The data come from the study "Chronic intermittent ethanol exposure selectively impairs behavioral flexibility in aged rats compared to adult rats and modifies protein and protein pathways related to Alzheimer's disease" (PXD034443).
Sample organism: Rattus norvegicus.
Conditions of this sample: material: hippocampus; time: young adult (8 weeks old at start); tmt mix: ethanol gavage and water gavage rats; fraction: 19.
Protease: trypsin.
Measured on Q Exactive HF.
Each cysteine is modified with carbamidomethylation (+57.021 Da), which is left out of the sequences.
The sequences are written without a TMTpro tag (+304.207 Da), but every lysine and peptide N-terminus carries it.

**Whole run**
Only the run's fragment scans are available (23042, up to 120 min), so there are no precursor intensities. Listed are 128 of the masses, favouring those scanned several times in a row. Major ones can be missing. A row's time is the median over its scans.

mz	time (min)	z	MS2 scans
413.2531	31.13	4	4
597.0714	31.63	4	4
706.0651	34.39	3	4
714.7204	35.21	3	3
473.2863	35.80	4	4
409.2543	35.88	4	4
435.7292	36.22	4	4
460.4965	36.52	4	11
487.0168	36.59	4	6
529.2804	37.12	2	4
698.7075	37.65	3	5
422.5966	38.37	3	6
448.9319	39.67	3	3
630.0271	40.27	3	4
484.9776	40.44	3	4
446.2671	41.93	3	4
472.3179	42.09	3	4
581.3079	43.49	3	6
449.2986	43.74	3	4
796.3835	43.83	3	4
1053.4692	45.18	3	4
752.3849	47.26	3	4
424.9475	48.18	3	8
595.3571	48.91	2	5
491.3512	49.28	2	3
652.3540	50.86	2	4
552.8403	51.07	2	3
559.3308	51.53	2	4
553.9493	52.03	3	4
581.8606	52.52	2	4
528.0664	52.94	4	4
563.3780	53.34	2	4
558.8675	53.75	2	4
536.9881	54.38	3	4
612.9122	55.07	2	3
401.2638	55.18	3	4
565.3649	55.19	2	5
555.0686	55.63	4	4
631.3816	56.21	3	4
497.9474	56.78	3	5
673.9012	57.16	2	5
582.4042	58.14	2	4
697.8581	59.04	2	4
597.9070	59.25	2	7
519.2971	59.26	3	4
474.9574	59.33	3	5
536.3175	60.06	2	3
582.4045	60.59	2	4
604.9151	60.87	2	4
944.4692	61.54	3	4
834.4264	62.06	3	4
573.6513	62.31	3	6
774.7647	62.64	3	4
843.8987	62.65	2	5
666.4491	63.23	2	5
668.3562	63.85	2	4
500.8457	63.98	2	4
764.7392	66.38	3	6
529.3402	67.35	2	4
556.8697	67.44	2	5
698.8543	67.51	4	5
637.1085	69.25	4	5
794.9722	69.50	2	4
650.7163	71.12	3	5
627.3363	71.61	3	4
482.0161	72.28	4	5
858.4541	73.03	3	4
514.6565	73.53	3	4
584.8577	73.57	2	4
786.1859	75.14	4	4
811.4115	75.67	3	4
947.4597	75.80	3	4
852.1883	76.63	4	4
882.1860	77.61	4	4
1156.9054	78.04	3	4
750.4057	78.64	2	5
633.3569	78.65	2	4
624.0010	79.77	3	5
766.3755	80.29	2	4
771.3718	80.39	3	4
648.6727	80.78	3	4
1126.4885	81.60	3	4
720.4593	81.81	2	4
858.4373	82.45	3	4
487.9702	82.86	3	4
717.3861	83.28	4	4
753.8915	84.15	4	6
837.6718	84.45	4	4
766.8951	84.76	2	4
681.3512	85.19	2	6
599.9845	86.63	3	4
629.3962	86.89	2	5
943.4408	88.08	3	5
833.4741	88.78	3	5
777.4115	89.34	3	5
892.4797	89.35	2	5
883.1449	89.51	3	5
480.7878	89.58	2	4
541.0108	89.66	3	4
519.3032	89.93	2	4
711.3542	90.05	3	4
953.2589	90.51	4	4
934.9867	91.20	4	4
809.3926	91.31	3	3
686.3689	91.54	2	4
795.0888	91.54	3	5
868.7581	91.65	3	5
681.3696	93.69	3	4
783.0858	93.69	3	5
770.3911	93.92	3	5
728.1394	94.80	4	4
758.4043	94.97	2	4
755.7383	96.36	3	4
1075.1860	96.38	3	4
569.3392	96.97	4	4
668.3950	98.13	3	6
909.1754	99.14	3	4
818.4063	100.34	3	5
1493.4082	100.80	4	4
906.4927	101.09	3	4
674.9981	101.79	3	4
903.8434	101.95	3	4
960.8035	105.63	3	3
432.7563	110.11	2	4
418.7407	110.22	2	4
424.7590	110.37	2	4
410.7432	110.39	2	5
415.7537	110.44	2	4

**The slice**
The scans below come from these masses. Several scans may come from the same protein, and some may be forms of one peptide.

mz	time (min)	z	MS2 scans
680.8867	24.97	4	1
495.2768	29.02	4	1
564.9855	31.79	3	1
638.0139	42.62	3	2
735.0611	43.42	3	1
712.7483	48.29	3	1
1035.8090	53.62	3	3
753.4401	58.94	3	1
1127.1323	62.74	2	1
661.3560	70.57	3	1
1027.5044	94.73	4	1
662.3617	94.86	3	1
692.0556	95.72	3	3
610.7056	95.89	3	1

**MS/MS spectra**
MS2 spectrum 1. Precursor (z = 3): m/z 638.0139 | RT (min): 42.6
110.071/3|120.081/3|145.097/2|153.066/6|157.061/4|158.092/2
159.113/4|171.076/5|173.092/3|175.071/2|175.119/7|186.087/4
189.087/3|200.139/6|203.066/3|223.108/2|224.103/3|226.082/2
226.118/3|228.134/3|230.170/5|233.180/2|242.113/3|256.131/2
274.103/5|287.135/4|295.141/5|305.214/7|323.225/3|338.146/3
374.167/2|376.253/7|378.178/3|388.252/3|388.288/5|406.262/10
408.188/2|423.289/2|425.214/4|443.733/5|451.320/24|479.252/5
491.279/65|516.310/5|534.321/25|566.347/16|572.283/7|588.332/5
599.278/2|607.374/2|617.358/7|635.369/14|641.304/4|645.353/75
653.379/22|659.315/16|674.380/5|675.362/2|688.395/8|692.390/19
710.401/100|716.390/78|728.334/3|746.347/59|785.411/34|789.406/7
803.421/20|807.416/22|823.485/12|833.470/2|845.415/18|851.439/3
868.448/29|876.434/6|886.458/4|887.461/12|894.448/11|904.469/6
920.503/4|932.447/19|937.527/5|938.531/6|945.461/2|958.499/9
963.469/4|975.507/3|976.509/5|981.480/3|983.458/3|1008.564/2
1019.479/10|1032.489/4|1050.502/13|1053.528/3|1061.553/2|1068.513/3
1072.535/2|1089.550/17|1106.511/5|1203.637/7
Interpreted peaks: 451.320 y1 | 566.347 y2 | 653.379 y3 | 710.401 y4 | 823.485 y5 | 937.527 y6 | 1008.564 y7 | 376.253 b1 | 491.279 b2 | 588.332 b3 | 645.353 b4 | 716.390 b5 | 803.421 b6 | 904.469 b7 | 975.507 b8 | 1089.550 b9 | 635.369 y3-H2O | 692.390 y4-H2O | 920.503 y6-NH3 | 785.411 b6-H2O | 886.458 b7-H2O | 617.358 a4 | 688.395 a5 | 1061.553 a9 | 145.097 int TA-CO | 158.092 int AN-CO | 171.076 int ST-H2O | 173.092 int TA | 175.071 int SD-CO | 186.087 int AN | 189.087 int ST | 200.139 int NI-CO | 203.066 int SD | 226.118 int PGA | 228.134 int NI | 287.135 int TAN | 374.167 int STAN | 305.214 whole tag
Top candidate: ADPGASTANIGSDK [0.99]
Protein: Coiled-coil domain-containing protein 43 (Ccdc43, Q5BK07)

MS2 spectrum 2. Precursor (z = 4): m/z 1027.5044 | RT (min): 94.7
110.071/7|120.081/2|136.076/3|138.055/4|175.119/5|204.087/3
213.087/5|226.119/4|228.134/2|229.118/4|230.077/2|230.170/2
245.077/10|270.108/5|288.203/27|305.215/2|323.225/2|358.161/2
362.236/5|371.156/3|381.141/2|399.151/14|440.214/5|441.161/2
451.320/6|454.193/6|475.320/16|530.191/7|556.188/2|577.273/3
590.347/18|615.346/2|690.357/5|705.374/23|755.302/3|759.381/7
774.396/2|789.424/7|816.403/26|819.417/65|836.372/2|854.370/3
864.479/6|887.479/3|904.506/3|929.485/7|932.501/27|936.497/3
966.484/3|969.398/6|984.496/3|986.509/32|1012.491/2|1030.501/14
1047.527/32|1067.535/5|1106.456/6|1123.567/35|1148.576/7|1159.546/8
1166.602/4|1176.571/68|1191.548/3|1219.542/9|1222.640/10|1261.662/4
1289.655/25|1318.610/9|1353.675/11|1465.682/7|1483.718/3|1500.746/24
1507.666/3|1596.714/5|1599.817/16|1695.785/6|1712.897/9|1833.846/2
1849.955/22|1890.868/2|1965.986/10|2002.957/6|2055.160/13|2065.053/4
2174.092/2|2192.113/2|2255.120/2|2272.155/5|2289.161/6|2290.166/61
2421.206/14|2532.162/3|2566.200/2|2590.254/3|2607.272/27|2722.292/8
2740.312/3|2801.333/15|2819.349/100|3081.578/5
Interpreted peaks: 175.119 y1 | 288.203 y2 | 759.381 y6 | 816.403 y7 | 929.485 y8 | 986.509 y9 | 1123.567 y10 | 1222.640 y11 | 1353.675 y12 | 1500.746 y13 | 1599.817 y14 | 1712.897 y15 | 1849.955 y16 | 2192.113 y19 | 2289.161 y20 | 362.236 b1 | 475.320 b2 | 590.347 b3 | 705.374 b4 | 819.417 b5 | 932.501 b6 | 1047.527 b7 | 1176.571 b8 | 1289.655 b9 | 2607.272 b21 | 2174.092 y19-H2O | 2272.155 y20-NH3 | 2801.333 y25-NH3 | 1030.501 b7-NH3 | 1159.546 b8-NH3 | 1483.718 b11-H2O | 904.506 a6 | 1148.576 a8 | 1261.662 a9 | 213.087 int PD | 226.119 int PQ | 228.134 int NL | 229.118 int ID | 230.077 int DN | 245.077 int DE | 270.108 int PDG | 358.161 int LDE | 399.151 int PDGE | 440.214 int PQVD | 530.191 int PDGEM | 577.273 int PQVDH | 690.357 int PQVDHL | 110.071 H immonium | 120.081 F immonium | 305.215 whole tag
Top candidate: GIDDNLDEIPDGEMPQVDHLVFMVHGIGPVCDLR [0.99]
Protein: SEC23-interacting protein (Sec23ip, A6IA18)

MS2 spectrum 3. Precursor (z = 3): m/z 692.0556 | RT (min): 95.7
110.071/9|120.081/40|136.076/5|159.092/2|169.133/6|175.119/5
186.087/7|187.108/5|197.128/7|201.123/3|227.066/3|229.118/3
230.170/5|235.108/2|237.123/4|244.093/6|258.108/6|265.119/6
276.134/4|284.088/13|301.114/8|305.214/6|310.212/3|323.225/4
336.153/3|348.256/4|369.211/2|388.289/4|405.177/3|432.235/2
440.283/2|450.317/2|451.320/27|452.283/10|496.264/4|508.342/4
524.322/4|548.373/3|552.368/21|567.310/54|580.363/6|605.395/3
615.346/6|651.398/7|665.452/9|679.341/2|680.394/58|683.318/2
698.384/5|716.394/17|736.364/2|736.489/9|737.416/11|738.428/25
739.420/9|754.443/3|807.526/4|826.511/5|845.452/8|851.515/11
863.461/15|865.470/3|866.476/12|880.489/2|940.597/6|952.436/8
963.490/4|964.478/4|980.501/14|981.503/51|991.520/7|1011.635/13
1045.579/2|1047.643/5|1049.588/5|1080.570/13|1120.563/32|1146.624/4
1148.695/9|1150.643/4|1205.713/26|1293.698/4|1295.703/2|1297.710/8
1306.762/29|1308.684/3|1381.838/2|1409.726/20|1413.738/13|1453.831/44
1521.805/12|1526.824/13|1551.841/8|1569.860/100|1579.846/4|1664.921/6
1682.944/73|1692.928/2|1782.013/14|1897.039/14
Interpreted peaks: 451.320 y1 | 552.368 y2 | 665.452 y3 | 736.489 y4 | 807.526 y5 | 452.283 b1 | 615.346 b2 | 716.394 b3 | 863.461 b4 | 991.520 b5 | 1120.563 b6 | 698.384 b3-H2O | 845.452 b4-H2O | 405.177 int FQE | 120.081 F immonium | 136.076 Y immonium | 305.214 whole tag
Top candidate: FYTFQEFAALTK [0.99]
Protein: PTPRF interacting protein alpha 2 (Ppfia2, A0ABK0LRL6)

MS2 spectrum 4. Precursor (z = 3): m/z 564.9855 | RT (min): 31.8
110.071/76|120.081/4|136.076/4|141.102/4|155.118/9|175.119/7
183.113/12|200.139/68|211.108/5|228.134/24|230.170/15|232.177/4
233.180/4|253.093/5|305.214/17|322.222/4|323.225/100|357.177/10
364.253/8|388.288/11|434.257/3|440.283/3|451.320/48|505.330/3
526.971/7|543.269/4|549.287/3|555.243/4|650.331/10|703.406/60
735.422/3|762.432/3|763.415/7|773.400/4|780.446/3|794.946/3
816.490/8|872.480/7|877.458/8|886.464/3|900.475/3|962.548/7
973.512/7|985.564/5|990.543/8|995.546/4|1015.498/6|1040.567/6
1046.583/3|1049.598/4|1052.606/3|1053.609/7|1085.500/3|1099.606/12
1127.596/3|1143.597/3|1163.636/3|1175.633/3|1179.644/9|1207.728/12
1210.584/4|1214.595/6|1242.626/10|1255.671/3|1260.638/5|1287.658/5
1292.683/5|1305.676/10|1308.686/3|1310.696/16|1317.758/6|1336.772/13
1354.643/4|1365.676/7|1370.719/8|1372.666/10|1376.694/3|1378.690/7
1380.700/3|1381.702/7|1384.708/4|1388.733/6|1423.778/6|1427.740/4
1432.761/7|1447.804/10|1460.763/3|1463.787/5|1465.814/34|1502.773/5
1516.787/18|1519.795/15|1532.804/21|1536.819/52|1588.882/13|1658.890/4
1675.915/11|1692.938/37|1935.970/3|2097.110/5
Interpreted peaks: 451.320 y1 | 703.406 y3 | 816.490 y4 | 877.458 b5 | 990.543 b6 | 1127.596 b7 | 1242.626 b8 | 1143.597 y7-H2O | 773.400 b4-NH3 | 973.512 b6-NH3 | 962.548 a6 | 1099.606 a7 | 1692.938 precursor | 110.071 H immonium | 305.214 whole tag
Top candidate: NLEESLHDK [0.25]; or another sequence or form [0.75]
Protein: PTPRF interacting protein alpha 2 (Ppfia2, A0ABK0LRL6), if the peptide is right

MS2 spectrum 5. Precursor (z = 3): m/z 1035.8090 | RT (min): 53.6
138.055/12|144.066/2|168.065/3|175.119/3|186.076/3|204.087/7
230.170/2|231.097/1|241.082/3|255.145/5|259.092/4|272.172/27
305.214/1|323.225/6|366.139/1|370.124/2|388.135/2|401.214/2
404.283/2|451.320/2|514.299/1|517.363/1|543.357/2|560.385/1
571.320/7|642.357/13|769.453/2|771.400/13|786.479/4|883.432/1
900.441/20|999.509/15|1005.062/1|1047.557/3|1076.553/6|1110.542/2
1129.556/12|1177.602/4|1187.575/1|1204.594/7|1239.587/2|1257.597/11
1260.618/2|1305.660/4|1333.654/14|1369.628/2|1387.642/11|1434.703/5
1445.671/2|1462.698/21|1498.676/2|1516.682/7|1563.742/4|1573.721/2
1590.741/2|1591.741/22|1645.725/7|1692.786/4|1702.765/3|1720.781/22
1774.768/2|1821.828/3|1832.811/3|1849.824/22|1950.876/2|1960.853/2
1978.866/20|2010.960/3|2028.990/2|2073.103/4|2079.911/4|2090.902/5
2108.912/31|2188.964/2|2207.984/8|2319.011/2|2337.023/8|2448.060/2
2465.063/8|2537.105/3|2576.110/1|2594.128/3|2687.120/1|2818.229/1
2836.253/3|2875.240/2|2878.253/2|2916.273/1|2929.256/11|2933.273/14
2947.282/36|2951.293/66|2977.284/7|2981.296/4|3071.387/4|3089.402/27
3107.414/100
Interpreted peaks: 175.119 y1 | 272.172 y2 | 401.214 y3 | 514.299 y4 | 571.320 y5 | 642.357 y6 | 771.400 y7 | 900.441 y8 | 999.509 y9 | 1257.597 y11 | 404.283 b1 | 560.385 b2 | 786.479 b4 | 1204.594 b7 | 1590.741 b10 | 255.145 y2-NH3 | 1110.542 y10-H2O | 1239.587 y11-H2O | 543.357 b2-NH3 | 769.453 b4-NH3 | 1187.575 b7-NH3 | 1573.721 b10-NH3 | 1702.765 b11-NH3 | 1960.853 b13-NH3 | 2188.964 b15-NH3 | 370.124 int EEE-H2O | 388.135 int EEE | 305.214 whole tag
Top candidate: VRPECEEQEEEEEEVEEAGLEPR [0.99]
Protein: NAC alpha domain containing (Nacad, A0ABK0L8A8)

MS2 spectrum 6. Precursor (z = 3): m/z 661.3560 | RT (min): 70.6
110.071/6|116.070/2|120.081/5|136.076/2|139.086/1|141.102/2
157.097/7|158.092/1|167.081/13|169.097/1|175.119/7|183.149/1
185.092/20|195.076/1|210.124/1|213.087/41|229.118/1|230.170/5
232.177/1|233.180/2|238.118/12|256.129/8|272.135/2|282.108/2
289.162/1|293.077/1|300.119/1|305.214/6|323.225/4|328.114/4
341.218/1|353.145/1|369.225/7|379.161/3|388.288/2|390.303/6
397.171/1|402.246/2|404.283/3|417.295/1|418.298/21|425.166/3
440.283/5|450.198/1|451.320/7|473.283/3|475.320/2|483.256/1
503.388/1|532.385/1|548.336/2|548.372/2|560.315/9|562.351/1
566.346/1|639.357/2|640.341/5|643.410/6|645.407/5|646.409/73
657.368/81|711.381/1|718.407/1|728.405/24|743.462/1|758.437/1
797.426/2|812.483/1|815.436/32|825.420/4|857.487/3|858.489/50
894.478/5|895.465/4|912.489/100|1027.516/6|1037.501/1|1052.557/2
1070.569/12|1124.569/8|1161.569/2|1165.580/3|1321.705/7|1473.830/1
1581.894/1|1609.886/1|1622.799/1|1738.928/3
Interpreted peaks: 175.119 y1 | 289.162 y2 | 402.246 y3 | 473.283 y4 | 560.315 y5 | 657.368 y6 | 728.405 y7 | 815.436 y8 | 912.489 y9 | 1027.516 y10 | 1124.569 y11 | 418.298 b1 | 646.409 b3 | 743.462 b4 | 858.489 b5 | 1070.569 b7 | 158.092 y1-NH3 | 272.135 y2-NH3 | 639.357 y6-H2O | 640.341 y6-NH3 | 711.381 y7-NH3 | 797.426 y8-H2O | 894.478 y9-H2O | 895.465 y9-NH3 | 1052.557 b7-H2O | 390.303 a1 | 503.388 a2 | 141.102 int AP-CO | 157.097 int PS-CO | 167.081 int PS-H2O | 169.097 int AP | 185.092 int PS | 213.087 int DP | 229.118 int LD | 238.118 int PSA-H2O | 256.129 int PSA | 282.108 int DPS-H2O | 300.119 int DPS | 328.114 int DPD | 397.171 int PDPS | 425.166 int DPDP | 483.256 int PSALN | 305.214 whole tag
Top candidate: LLDPDPDPSAPSALNR [0.99]
Protein: NAC alpha domain containing (Nacad, A0ABK0L8A8)

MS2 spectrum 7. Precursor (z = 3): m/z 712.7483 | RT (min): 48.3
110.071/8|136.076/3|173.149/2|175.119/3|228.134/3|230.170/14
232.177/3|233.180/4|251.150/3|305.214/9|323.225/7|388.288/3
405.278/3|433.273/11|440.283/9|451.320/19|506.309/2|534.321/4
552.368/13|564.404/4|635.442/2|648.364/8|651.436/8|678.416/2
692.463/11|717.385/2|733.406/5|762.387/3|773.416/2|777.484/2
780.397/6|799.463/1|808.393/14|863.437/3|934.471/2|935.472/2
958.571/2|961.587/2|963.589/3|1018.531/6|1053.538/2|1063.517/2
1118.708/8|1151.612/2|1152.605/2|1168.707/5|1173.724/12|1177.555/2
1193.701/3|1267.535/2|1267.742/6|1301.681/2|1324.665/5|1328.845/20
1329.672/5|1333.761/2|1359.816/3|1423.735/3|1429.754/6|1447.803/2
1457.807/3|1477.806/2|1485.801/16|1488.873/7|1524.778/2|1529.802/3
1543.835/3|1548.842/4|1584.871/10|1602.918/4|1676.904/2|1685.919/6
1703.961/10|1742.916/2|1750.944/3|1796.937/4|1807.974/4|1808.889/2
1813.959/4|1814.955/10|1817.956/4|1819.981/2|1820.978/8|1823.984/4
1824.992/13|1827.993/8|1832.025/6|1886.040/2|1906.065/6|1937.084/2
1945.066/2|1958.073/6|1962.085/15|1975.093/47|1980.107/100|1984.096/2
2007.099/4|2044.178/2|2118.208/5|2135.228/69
Interpreted peaks: 451.320 y1 | 1488.873 y7 | 1703.961 y9 | 433.273 b1 | 648.364 b3 | 1685.919 b9 | 405.278 a1 | 305.214 whole tag
Top candidate: QQSEKTFMPK [0.30]; or another sequence or form [0.70]
Protein: Structural maintenance of chromosomes protein 3 (Smc3, P97690), if the peptide is right

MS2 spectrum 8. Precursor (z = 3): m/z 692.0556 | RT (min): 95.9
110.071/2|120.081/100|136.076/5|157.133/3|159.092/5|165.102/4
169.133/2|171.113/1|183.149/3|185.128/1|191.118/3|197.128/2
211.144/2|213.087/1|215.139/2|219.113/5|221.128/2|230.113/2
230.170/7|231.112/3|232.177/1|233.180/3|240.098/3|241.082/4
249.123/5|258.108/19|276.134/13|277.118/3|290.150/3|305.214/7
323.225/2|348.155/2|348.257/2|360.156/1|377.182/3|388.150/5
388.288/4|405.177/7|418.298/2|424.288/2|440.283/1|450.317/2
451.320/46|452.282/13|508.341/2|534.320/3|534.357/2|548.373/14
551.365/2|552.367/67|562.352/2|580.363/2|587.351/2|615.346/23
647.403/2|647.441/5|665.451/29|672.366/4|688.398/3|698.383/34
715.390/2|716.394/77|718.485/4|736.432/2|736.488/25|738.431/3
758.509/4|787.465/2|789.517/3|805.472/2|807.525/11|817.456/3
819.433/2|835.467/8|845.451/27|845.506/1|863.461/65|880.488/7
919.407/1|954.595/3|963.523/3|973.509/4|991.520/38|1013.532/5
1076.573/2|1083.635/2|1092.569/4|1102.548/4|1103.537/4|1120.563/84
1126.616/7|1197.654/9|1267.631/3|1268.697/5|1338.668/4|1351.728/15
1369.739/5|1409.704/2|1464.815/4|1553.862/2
Same precursor as scan 3 and at about the same time. Shared peaks include scan 3's b4, b5, b6, y1, y2, y3, y4 and y5.
Interpreted peaks: 451.320 y1 | 552.367 y2 | 665.451 y3 | 736.488 y4 | 807.525 y5 | 954.595 y6 | 1083.635 y7 | 452.282 b1 | 615.346 b2 | 716.394 b3 | 863.461 b4 | 991.520 b5 | 1120.563 b6 | 1267.631 b7 | 1338.668 b8 | 1409.704 b9 | 534.357 y2-H2O | 647.441 y3-H2O | 718.485 y4-H2O | 789.517 y5-H2O | 698.383 b3-H2O | 845.451 b4-H2O | 973.509 b5-H2O | 1102.548 b6-H2O | 1103.537 b6-NH3 | 424.288 a1 | 587.351 a2 | 688.398 a3 | 835.467 a4 | 963.523 a5 | 1092.569 a6 | 157.133 int AL-CO | 185.128 int AL | 191.118 int FA-CO | 197.128 int LT-H2O | 215.139 int LT | 219.113 int FA | 221.128 int TF-CO | 230.113 int QE-CO | 231.112 int TF-H2O | 240.098 int QE-H2O | 249.123 int TF | 258.108 int QE | 276.134 int FQ | 277.118 int EF | 290.150 int FAA | 348.155 int EFA | 377.182 int TFQ | 405.177 int FQE | 120.081 F immonium | 136.076 Y immonium | 305.214 whole tag
Top candidate: FYTFQEFAALTK [0.99]
Protein: PTPRF interacting protein alpha 2 (Ppfia2, A0ABK0LRL6)

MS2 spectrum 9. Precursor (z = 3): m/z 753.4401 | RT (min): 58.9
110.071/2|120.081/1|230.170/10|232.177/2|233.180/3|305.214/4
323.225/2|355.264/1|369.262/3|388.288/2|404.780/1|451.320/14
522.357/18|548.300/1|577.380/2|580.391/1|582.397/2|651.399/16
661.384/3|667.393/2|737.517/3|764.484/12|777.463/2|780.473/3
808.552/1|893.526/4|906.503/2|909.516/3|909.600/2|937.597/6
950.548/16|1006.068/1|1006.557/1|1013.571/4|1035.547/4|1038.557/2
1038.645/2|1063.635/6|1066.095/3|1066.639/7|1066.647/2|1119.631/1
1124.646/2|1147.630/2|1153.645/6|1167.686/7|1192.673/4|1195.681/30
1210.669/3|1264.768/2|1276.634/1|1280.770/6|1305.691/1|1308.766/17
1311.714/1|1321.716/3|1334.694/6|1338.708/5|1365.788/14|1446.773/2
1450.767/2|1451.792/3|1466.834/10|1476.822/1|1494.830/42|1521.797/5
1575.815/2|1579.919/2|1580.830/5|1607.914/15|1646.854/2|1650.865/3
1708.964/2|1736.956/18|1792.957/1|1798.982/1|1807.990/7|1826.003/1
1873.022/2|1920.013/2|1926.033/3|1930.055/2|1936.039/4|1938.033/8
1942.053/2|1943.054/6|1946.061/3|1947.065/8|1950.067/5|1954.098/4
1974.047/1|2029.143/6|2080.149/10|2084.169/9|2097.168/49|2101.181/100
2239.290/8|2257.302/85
Interpreted peaks: 451.320 y1 | 522.357 y2 | 651.399 y3 | 764.484 y4 | 893.526 y5 | 950.548 y6 | 1063.635 y7 | 1192.673 y8 | 1321.716 y9 | 1450.767 y10 | 1521.797 y11 | 737.517 b1 | 369.262 b1++ | 808.552 b2 | 404.780 b2++ | 937.597 b3 | 1066.639 b4 | 1195.681 b5 | 1308.766 b6 | 1365.788 b7 | 1494.830 b8 | 1607.914 b9 | 1736.956 b10 | 1807.990 b11 | 1476.822 b8-H2O | 909.600 a3 | 1038.645 a4 | 1167.686 a5 | 1280.770 a6 | 1466.834 a8 | 1579.919 a9 | 1708.964 a10 | 305.214 whole tag
Top candidate: KAEEELGELEAK [0.99]
Protein: Structural maintenance of chromosomes protein 3 (Smc3, P97690)

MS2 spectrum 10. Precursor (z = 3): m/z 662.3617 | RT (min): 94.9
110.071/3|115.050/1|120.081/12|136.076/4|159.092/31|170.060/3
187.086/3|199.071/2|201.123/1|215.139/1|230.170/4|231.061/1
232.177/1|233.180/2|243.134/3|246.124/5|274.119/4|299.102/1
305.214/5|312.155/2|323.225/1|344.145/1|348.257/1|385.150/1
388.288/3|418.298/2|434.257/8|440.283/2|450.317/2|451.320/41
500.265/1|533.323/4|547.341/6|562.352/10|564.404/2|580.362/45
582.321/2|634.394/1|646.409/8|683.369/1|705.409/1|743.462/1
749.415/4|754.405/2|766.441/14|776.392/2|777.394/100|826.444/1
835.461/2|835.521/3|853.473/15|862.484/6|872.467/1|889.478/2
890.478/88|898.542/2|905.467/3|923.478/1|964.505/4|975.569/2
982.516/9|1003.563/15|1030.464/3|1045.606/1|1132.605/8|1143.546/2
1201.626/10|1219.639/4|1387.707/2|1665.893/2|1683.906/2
Interpreted peaks: 451.320 y1 | 580.362 y2 | 766.441 y3 | 853.473 y4 | 982.516 y5 | 434.257 b1 | 547.341 b2 | 777.394 b4 | 890.478 b5 | 1003.563 b6 | 1132.605 b7 | 1219.639 b8 | 562.352 y2-H2O | 749.415 y3-NH3 | 835.461 y4-H2O | 964.505 y5-H2O | 872.467 b5-H2O | 1201.626 b8-H2O | 1387.707 b9-H2O | 862.484 a5 | 975.569 a6 | 215.139 int IE-CO | 231.061 int DD | 243.134 int IE | 246.124 int SW-CO | 274.119 int SW | 344.145 int LDD | 159.092 W immonium | 305.214 whole tag
Top candidate: ELDDLIESWEK [0.99]
Protein: Golgin subfamily A member 4 (Golga4, Q5U4E6)

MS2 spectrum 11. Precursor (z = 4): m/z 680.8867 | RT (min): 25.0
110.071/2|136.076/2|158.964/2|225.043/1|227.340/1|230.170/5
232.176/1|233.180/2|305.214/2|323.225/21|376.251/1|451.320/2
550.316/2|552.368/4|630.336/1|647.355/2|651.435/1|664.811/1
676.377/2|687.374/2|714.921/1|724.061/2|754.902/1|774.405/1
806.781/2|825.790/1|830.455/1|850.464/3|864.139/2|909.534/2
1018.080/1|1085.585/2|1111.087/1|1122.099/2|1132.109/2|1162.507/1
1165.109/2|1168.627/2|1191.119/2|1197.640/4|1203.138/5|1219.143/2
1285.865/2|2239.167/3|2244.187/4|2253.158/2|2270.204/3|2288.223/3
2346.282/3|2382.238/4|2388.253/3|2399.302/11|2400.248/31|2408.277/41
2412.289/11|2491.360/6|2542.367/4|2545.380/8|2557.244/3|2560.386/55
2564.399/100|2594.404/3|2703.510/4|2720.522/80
Interpreted peaks: nothing assigned
Top candidate: unassigned

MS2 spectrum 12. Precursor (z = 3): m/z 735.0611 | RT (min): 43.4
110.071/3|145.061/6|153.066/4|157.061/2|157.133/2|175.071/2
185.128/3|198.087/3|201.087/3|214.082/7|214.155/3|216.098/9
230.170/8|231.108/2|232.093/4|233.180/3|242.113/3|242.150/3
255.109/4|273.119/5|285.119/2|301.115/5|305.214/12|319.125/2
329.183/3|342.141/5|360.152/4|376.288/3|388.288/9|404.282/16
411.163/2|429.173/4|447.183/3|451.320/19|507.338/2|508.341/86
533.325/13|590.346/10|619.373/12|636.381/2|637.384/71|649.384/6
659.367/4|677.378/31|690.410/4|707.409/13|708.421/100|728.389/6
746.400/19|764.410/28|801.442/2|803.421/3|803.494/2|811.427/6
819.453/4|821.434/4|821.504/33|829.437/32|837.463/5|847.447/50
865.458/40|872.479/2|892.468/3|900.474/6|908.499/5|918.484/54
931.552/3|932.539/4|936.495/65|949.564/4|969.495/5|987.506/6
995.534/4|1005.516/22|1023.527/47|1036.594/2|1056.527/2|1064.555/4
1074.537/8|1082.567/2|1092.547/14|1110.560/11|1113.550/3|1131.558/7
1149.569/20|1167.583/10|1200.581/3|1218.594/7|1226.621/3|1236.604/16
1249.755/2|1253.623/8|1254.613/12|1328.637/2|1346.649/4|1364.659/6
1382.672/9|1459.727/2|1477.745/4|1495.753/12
Interpreted peaks: 451.320 y1 | 508.341 y2 | 637.384 y3 | 708.421 y4 | 821.504 y5 | 949.564 y6 | 1036.594 y7 | 404.282 b1 | 533.325 b2 | 590.346 b3 | 677.378 b4 | 764.410 b5 | 865.458 b6 | 936.495 b7 | 1023.527 b8 | 1110.560 b9 | 1167.583 b10 | 1254.613 b11 | 1382.672 b12 | 1495.753 b13 | 619.373 y3-H2O | 690.410 y4-H2O | 803.494 y5-H2O | 931.552 y6-H2O | 932.539 y6-NH3 | 659.367 b4-H2O | 746.400 b5-H2O | 847.447 b6-H2O | 918.484 b7-H2O | 1005.516 b8-H2O | 1092.547 b9-H2O | 1149.569 b10-H2O | 1236.604 b11-H2O | 1364.659 b12-H2O | 1477.745 b13-H2O | 376.288 a1 | 649.384 a4 | 837.463 a6 | 908.499 a7 | 995.534 a8 | 1082.567 a9 | 1226.621 a11 | 145.061 int GS | 157.061 int SS-H2O | 157.133 int LA-CO | 175.071 int SS | 185.128 int LA | 198.087 int SQ-H2O | 201.087 int AE | 214.082 int GSS-H2O | 214.155 int QL-CO | 216.098 int SQ | 232.093 int GSS | 242.150 int QL | 255.109 int GSQ-H2O | 273.119 int GSQ | 319.125 int SSGS | 329.183 int SQL | 360.152 int SGSQ | 305.214 whole tag
Top candidate: VEGSSTASSGSQLAEGK [0.99]
Protein: Family with sequence similarity 120 member A (Fam120a, D4AB03)

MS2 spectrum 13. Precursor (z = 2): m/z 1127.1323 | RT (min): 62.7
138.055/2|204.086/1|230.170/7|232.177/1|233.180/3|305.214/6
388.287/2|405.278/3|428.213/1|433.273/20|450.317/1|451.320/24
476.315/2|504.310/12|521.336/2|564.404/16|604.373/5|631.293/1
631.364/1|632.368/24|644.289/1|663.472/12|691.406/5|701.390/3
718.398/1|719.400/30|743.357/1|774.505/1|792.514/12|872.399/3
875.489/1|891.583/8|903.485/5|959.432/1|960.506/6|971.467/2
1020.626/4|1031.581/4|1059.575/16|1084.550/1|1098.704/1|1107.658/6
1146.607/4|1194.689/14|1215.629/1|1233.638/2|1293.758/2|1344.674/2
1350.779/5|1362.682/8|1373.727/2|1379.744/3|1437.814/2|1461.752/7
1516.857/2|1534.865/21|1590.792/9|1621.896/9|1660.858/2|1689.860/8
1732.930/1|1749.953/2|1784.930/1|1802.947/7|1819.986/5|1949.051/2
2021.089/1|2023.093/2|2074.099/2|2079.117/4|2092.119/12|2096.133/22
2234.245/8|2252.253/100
Interpreted peaks: 451.320 y1 | 564.404 y2 | 663.472 y3 | 792.514 y4 | 891.583 y5 | 1020.626 y6 | 1107.658 y7 | 1194.689 y8 | 1293.758 y9 | 1350.779 y10 | 1437.814 y11 | 1534.865 y12 | 1621.896 y13 | 1749.953 y14 | 875.489 y14++ | 433.273 b1 | 504.310 b2 | 632.368 b3 | 719.400 b4 | 903.485 b6 | 960.506 b7 | 1059.575 b8 | 1146.607 b9 | 1233.638 b10 | 1362.682 b11 | 1461.752 b12 | 1590.792 b13 | 1689.860 b14 | 1802.947 b15 | 774.505 y4-H2O | 1516.857 y12-H2O | 1732.930 y14-NH3 | 701.390 b4-H2O | 1215.629 b10-H2O | 1344.674 b11-H2O | 1784.930 b15-H2O | 405.278 a1 | 476.315 a2 | 604.373 a3 | 691.406 a4 | 1031.581 a8 | 428.213 int PSGVS | 305.214 whole tag
Top candidate: QAQSPSGVSSEVEVLK [0.99]
Protein: PTPRF interacting protein alpha 2 (Ppfia2, A0ABK0LRL6)

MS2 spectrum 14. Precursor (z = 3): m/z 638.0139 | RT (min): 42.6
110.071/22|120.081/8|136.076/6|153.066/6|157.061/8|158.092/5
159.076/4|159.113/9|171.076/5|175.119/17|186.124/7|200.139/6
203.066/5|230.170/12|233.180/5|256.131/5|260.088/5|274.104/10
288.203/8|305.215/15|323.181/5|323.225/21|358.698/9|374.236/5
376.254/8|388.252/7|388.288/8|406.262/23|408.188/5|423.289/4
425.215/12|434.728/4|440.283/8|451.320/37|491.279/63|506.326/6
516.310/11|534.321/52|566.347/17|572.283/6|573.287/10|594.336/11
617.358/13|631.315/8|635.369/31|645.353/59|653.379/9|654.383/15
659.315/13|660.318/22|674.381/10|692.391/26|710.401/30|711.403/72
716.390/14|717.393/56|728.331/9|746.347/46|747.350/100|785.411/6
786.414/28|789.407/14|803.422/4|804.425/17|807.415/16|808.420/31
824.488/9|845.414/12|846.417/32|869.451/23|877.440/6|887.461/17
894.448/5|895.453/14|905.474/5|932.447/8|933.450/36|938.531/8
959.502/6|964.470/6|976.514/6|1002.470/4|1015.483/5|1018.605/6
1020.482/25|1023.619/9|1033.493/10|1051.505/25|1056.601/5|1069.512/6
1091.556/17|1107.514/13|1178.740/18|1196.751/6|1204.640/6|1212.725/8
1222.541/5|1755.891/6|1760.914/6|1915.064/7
Same precursor as scan 1 and at about the same time. Shared peaks include scan 1's b2, b4, b5, b6, y1, y2, y3 and y4.
Interpreted peaks: 451.320 y1 | 566.347 y2 | 653.379 y3 | 710.401 y4 | 376.254 b1 | 491.279 b2 | 645.353 b4 | 716.390 b5 | 803.422 b6 | 635.369 y3-H2O | 692.391 y4-H2O | 785.411 b6-H2O | 617.358 a4 | 305.215 whole tag
Top candidate: ADPGASTANIGSDK [0.99]
Protein: Coiled-coil domain-containing protein 43 (Ccdc43, Q5BK07)

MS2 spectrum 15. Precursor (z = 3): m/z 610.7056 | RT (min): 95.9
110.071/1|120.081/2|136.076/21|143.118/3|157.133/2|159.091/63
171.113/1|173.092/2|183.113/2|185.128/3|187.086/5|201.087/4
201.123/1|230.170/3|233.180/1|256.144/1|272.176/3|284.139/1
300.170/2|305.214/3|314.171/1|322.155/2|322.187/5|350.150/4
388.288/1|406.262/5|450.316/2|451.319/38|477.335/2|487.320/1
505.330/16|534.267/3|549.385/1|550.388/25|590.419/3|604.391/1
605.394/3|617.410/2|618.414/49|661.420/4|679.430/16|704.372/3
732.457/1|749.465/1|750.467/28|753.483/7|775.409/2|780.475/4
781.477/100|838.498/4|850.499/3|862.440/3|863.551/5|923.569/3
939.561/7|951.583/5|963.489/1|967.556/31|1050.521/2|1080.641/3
Interpreted peaks: 451.319 y1 | 550.388 y2 | 679.430 y3 | 750.467 y4 | 863.551 y5 | 406.262 b1 | 505.330 b2 | 618.414 b3 | 781.477 b4 | 967.556 b5 | 1080.641 b6 | 661.420 y3-H2O | 732.457 y4-H2O | 487.320 b2-H2O | 477.335 a2 | 590.419 a3 | 753.483 a4 | 939.561 a5 | 157.133 int LA-CO | 173.092 int AE-CO | 185.128 int LA | 201.087 int AE | 272.176 int WL-CO | 300.170 int WL | 314.171 int LAE | 322.155 int YW-CO | 350.150 int YW | 534.267 int YWLA | 136.076 Y immonium | 159.091 W immonium | 305.214 whole tag
Top candidate: TVIYWLAEVK [0.99]
Protein: Bis(5'-nucleosyl)-tetraphosphatase [asymmetrical] (Nudt2, Q6PEC0)

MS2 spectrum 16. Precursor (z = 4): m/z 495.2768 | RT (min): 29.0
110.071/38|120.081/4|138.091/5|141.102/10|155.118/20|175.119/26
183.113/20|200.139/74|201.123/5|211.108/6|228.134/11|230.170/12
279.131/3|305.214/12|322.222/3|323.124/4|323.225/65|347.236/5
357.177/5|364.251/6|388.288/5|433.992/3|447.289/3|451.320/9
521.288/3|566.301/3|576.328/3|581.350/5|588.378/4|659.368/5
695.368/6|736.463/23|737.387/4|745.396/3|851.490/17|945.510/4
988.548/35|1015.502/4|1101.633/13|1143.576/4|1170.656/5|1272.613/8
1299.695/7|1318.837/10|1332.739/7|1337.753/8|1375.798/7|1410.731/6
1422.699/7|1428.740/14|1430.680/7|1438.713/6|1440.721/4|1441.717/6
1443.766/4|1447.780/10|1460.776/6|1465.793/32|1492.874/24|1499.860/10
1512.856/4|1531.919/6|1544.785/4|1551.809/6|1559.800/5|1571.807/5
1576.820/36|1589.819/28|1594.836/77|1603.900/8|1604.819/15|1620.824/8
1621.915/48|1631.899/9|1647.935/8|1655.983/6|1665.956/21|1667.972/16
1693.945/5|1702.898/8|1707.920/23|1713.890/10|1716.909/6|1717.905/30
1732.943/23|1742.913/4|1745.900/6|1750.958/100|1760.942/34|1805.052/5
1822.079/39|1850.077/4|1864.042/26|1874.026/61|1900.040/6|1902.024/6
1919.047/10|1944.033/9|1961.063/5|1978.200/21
Interpreted peaks: 175.119 y1 | 736.463 y3 | 851.490 y4 | 988.548 y5 | 1101.633 y6 | 1170.656 y7-H2O | 1299.695 y8-H2O | 1428.740 y9-H2O | 110.071 H immonium | 305.214 whole tag
Top candidate: NLEESLHDKER [0.90]
Protein: PTPRF interacting protein alpha 2 (Ppfia2, A0ABK0LRL6)

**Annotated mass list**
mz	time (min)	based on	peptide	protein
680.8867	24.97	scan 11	not assigned	-
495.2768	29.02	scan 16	NLEESLHDKER	Ppfia2
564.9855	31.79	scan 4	NLEESLHDK (only a guess)	Ppfia2, if the peptide is right
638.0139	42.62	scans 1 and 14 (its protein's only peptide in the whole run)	ADPGASTANIGSDK	Ccdc43 (rests on one peptide)
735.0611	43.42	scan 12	VEGSSTASSGSQLAEGK	Fam120a
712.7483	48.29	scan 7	QQSEKTFMPK (only a guess)	Smc3, if the peptide is right
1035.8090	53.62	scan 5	VRPECEEQEEEEEEVEEAGLEPR	Nacad
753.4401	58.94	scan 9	KAEEELGELEAK	Smc3
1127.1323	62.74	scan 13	QAQSPSGVSSEVEVLK	Ppfia2
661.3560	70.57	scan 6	LLDPDPDPSAPSALNR	Nacad
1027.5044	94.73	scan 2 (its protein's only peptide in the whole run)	GIDDNLDEIPDGEMPQVDHLVFMVHGIGPVCDLR	Sec23ip (rests on one peptide)
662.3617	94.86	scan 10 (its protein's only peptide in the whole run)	ELDDLIESWEK	Golga4 (rests on one peptide)
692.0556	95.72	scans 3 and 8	FYTFQEFAALTK	Ppfia2
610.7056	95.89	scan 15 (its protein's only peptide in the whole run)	TVIYWLAEVK	Nudt2 (rests on one peptide)

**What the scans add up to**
- Scans 3, 8, 13 and 16: 3 peptides of PTPRF interacting protein alpha 2 (Ppfia2, A0ABK0LRL6). These scans cover residues 23-34, 86-101 and 433-443 of its 1186 residues. Scan 4 may belong here too.
- Scans 5 and 6: 2 peptides of NAC alpha domain containing (Nacad, A0ABK0L8A8). These scans cover residues 1335-1350 and 1612-1634 of its 1670 residues.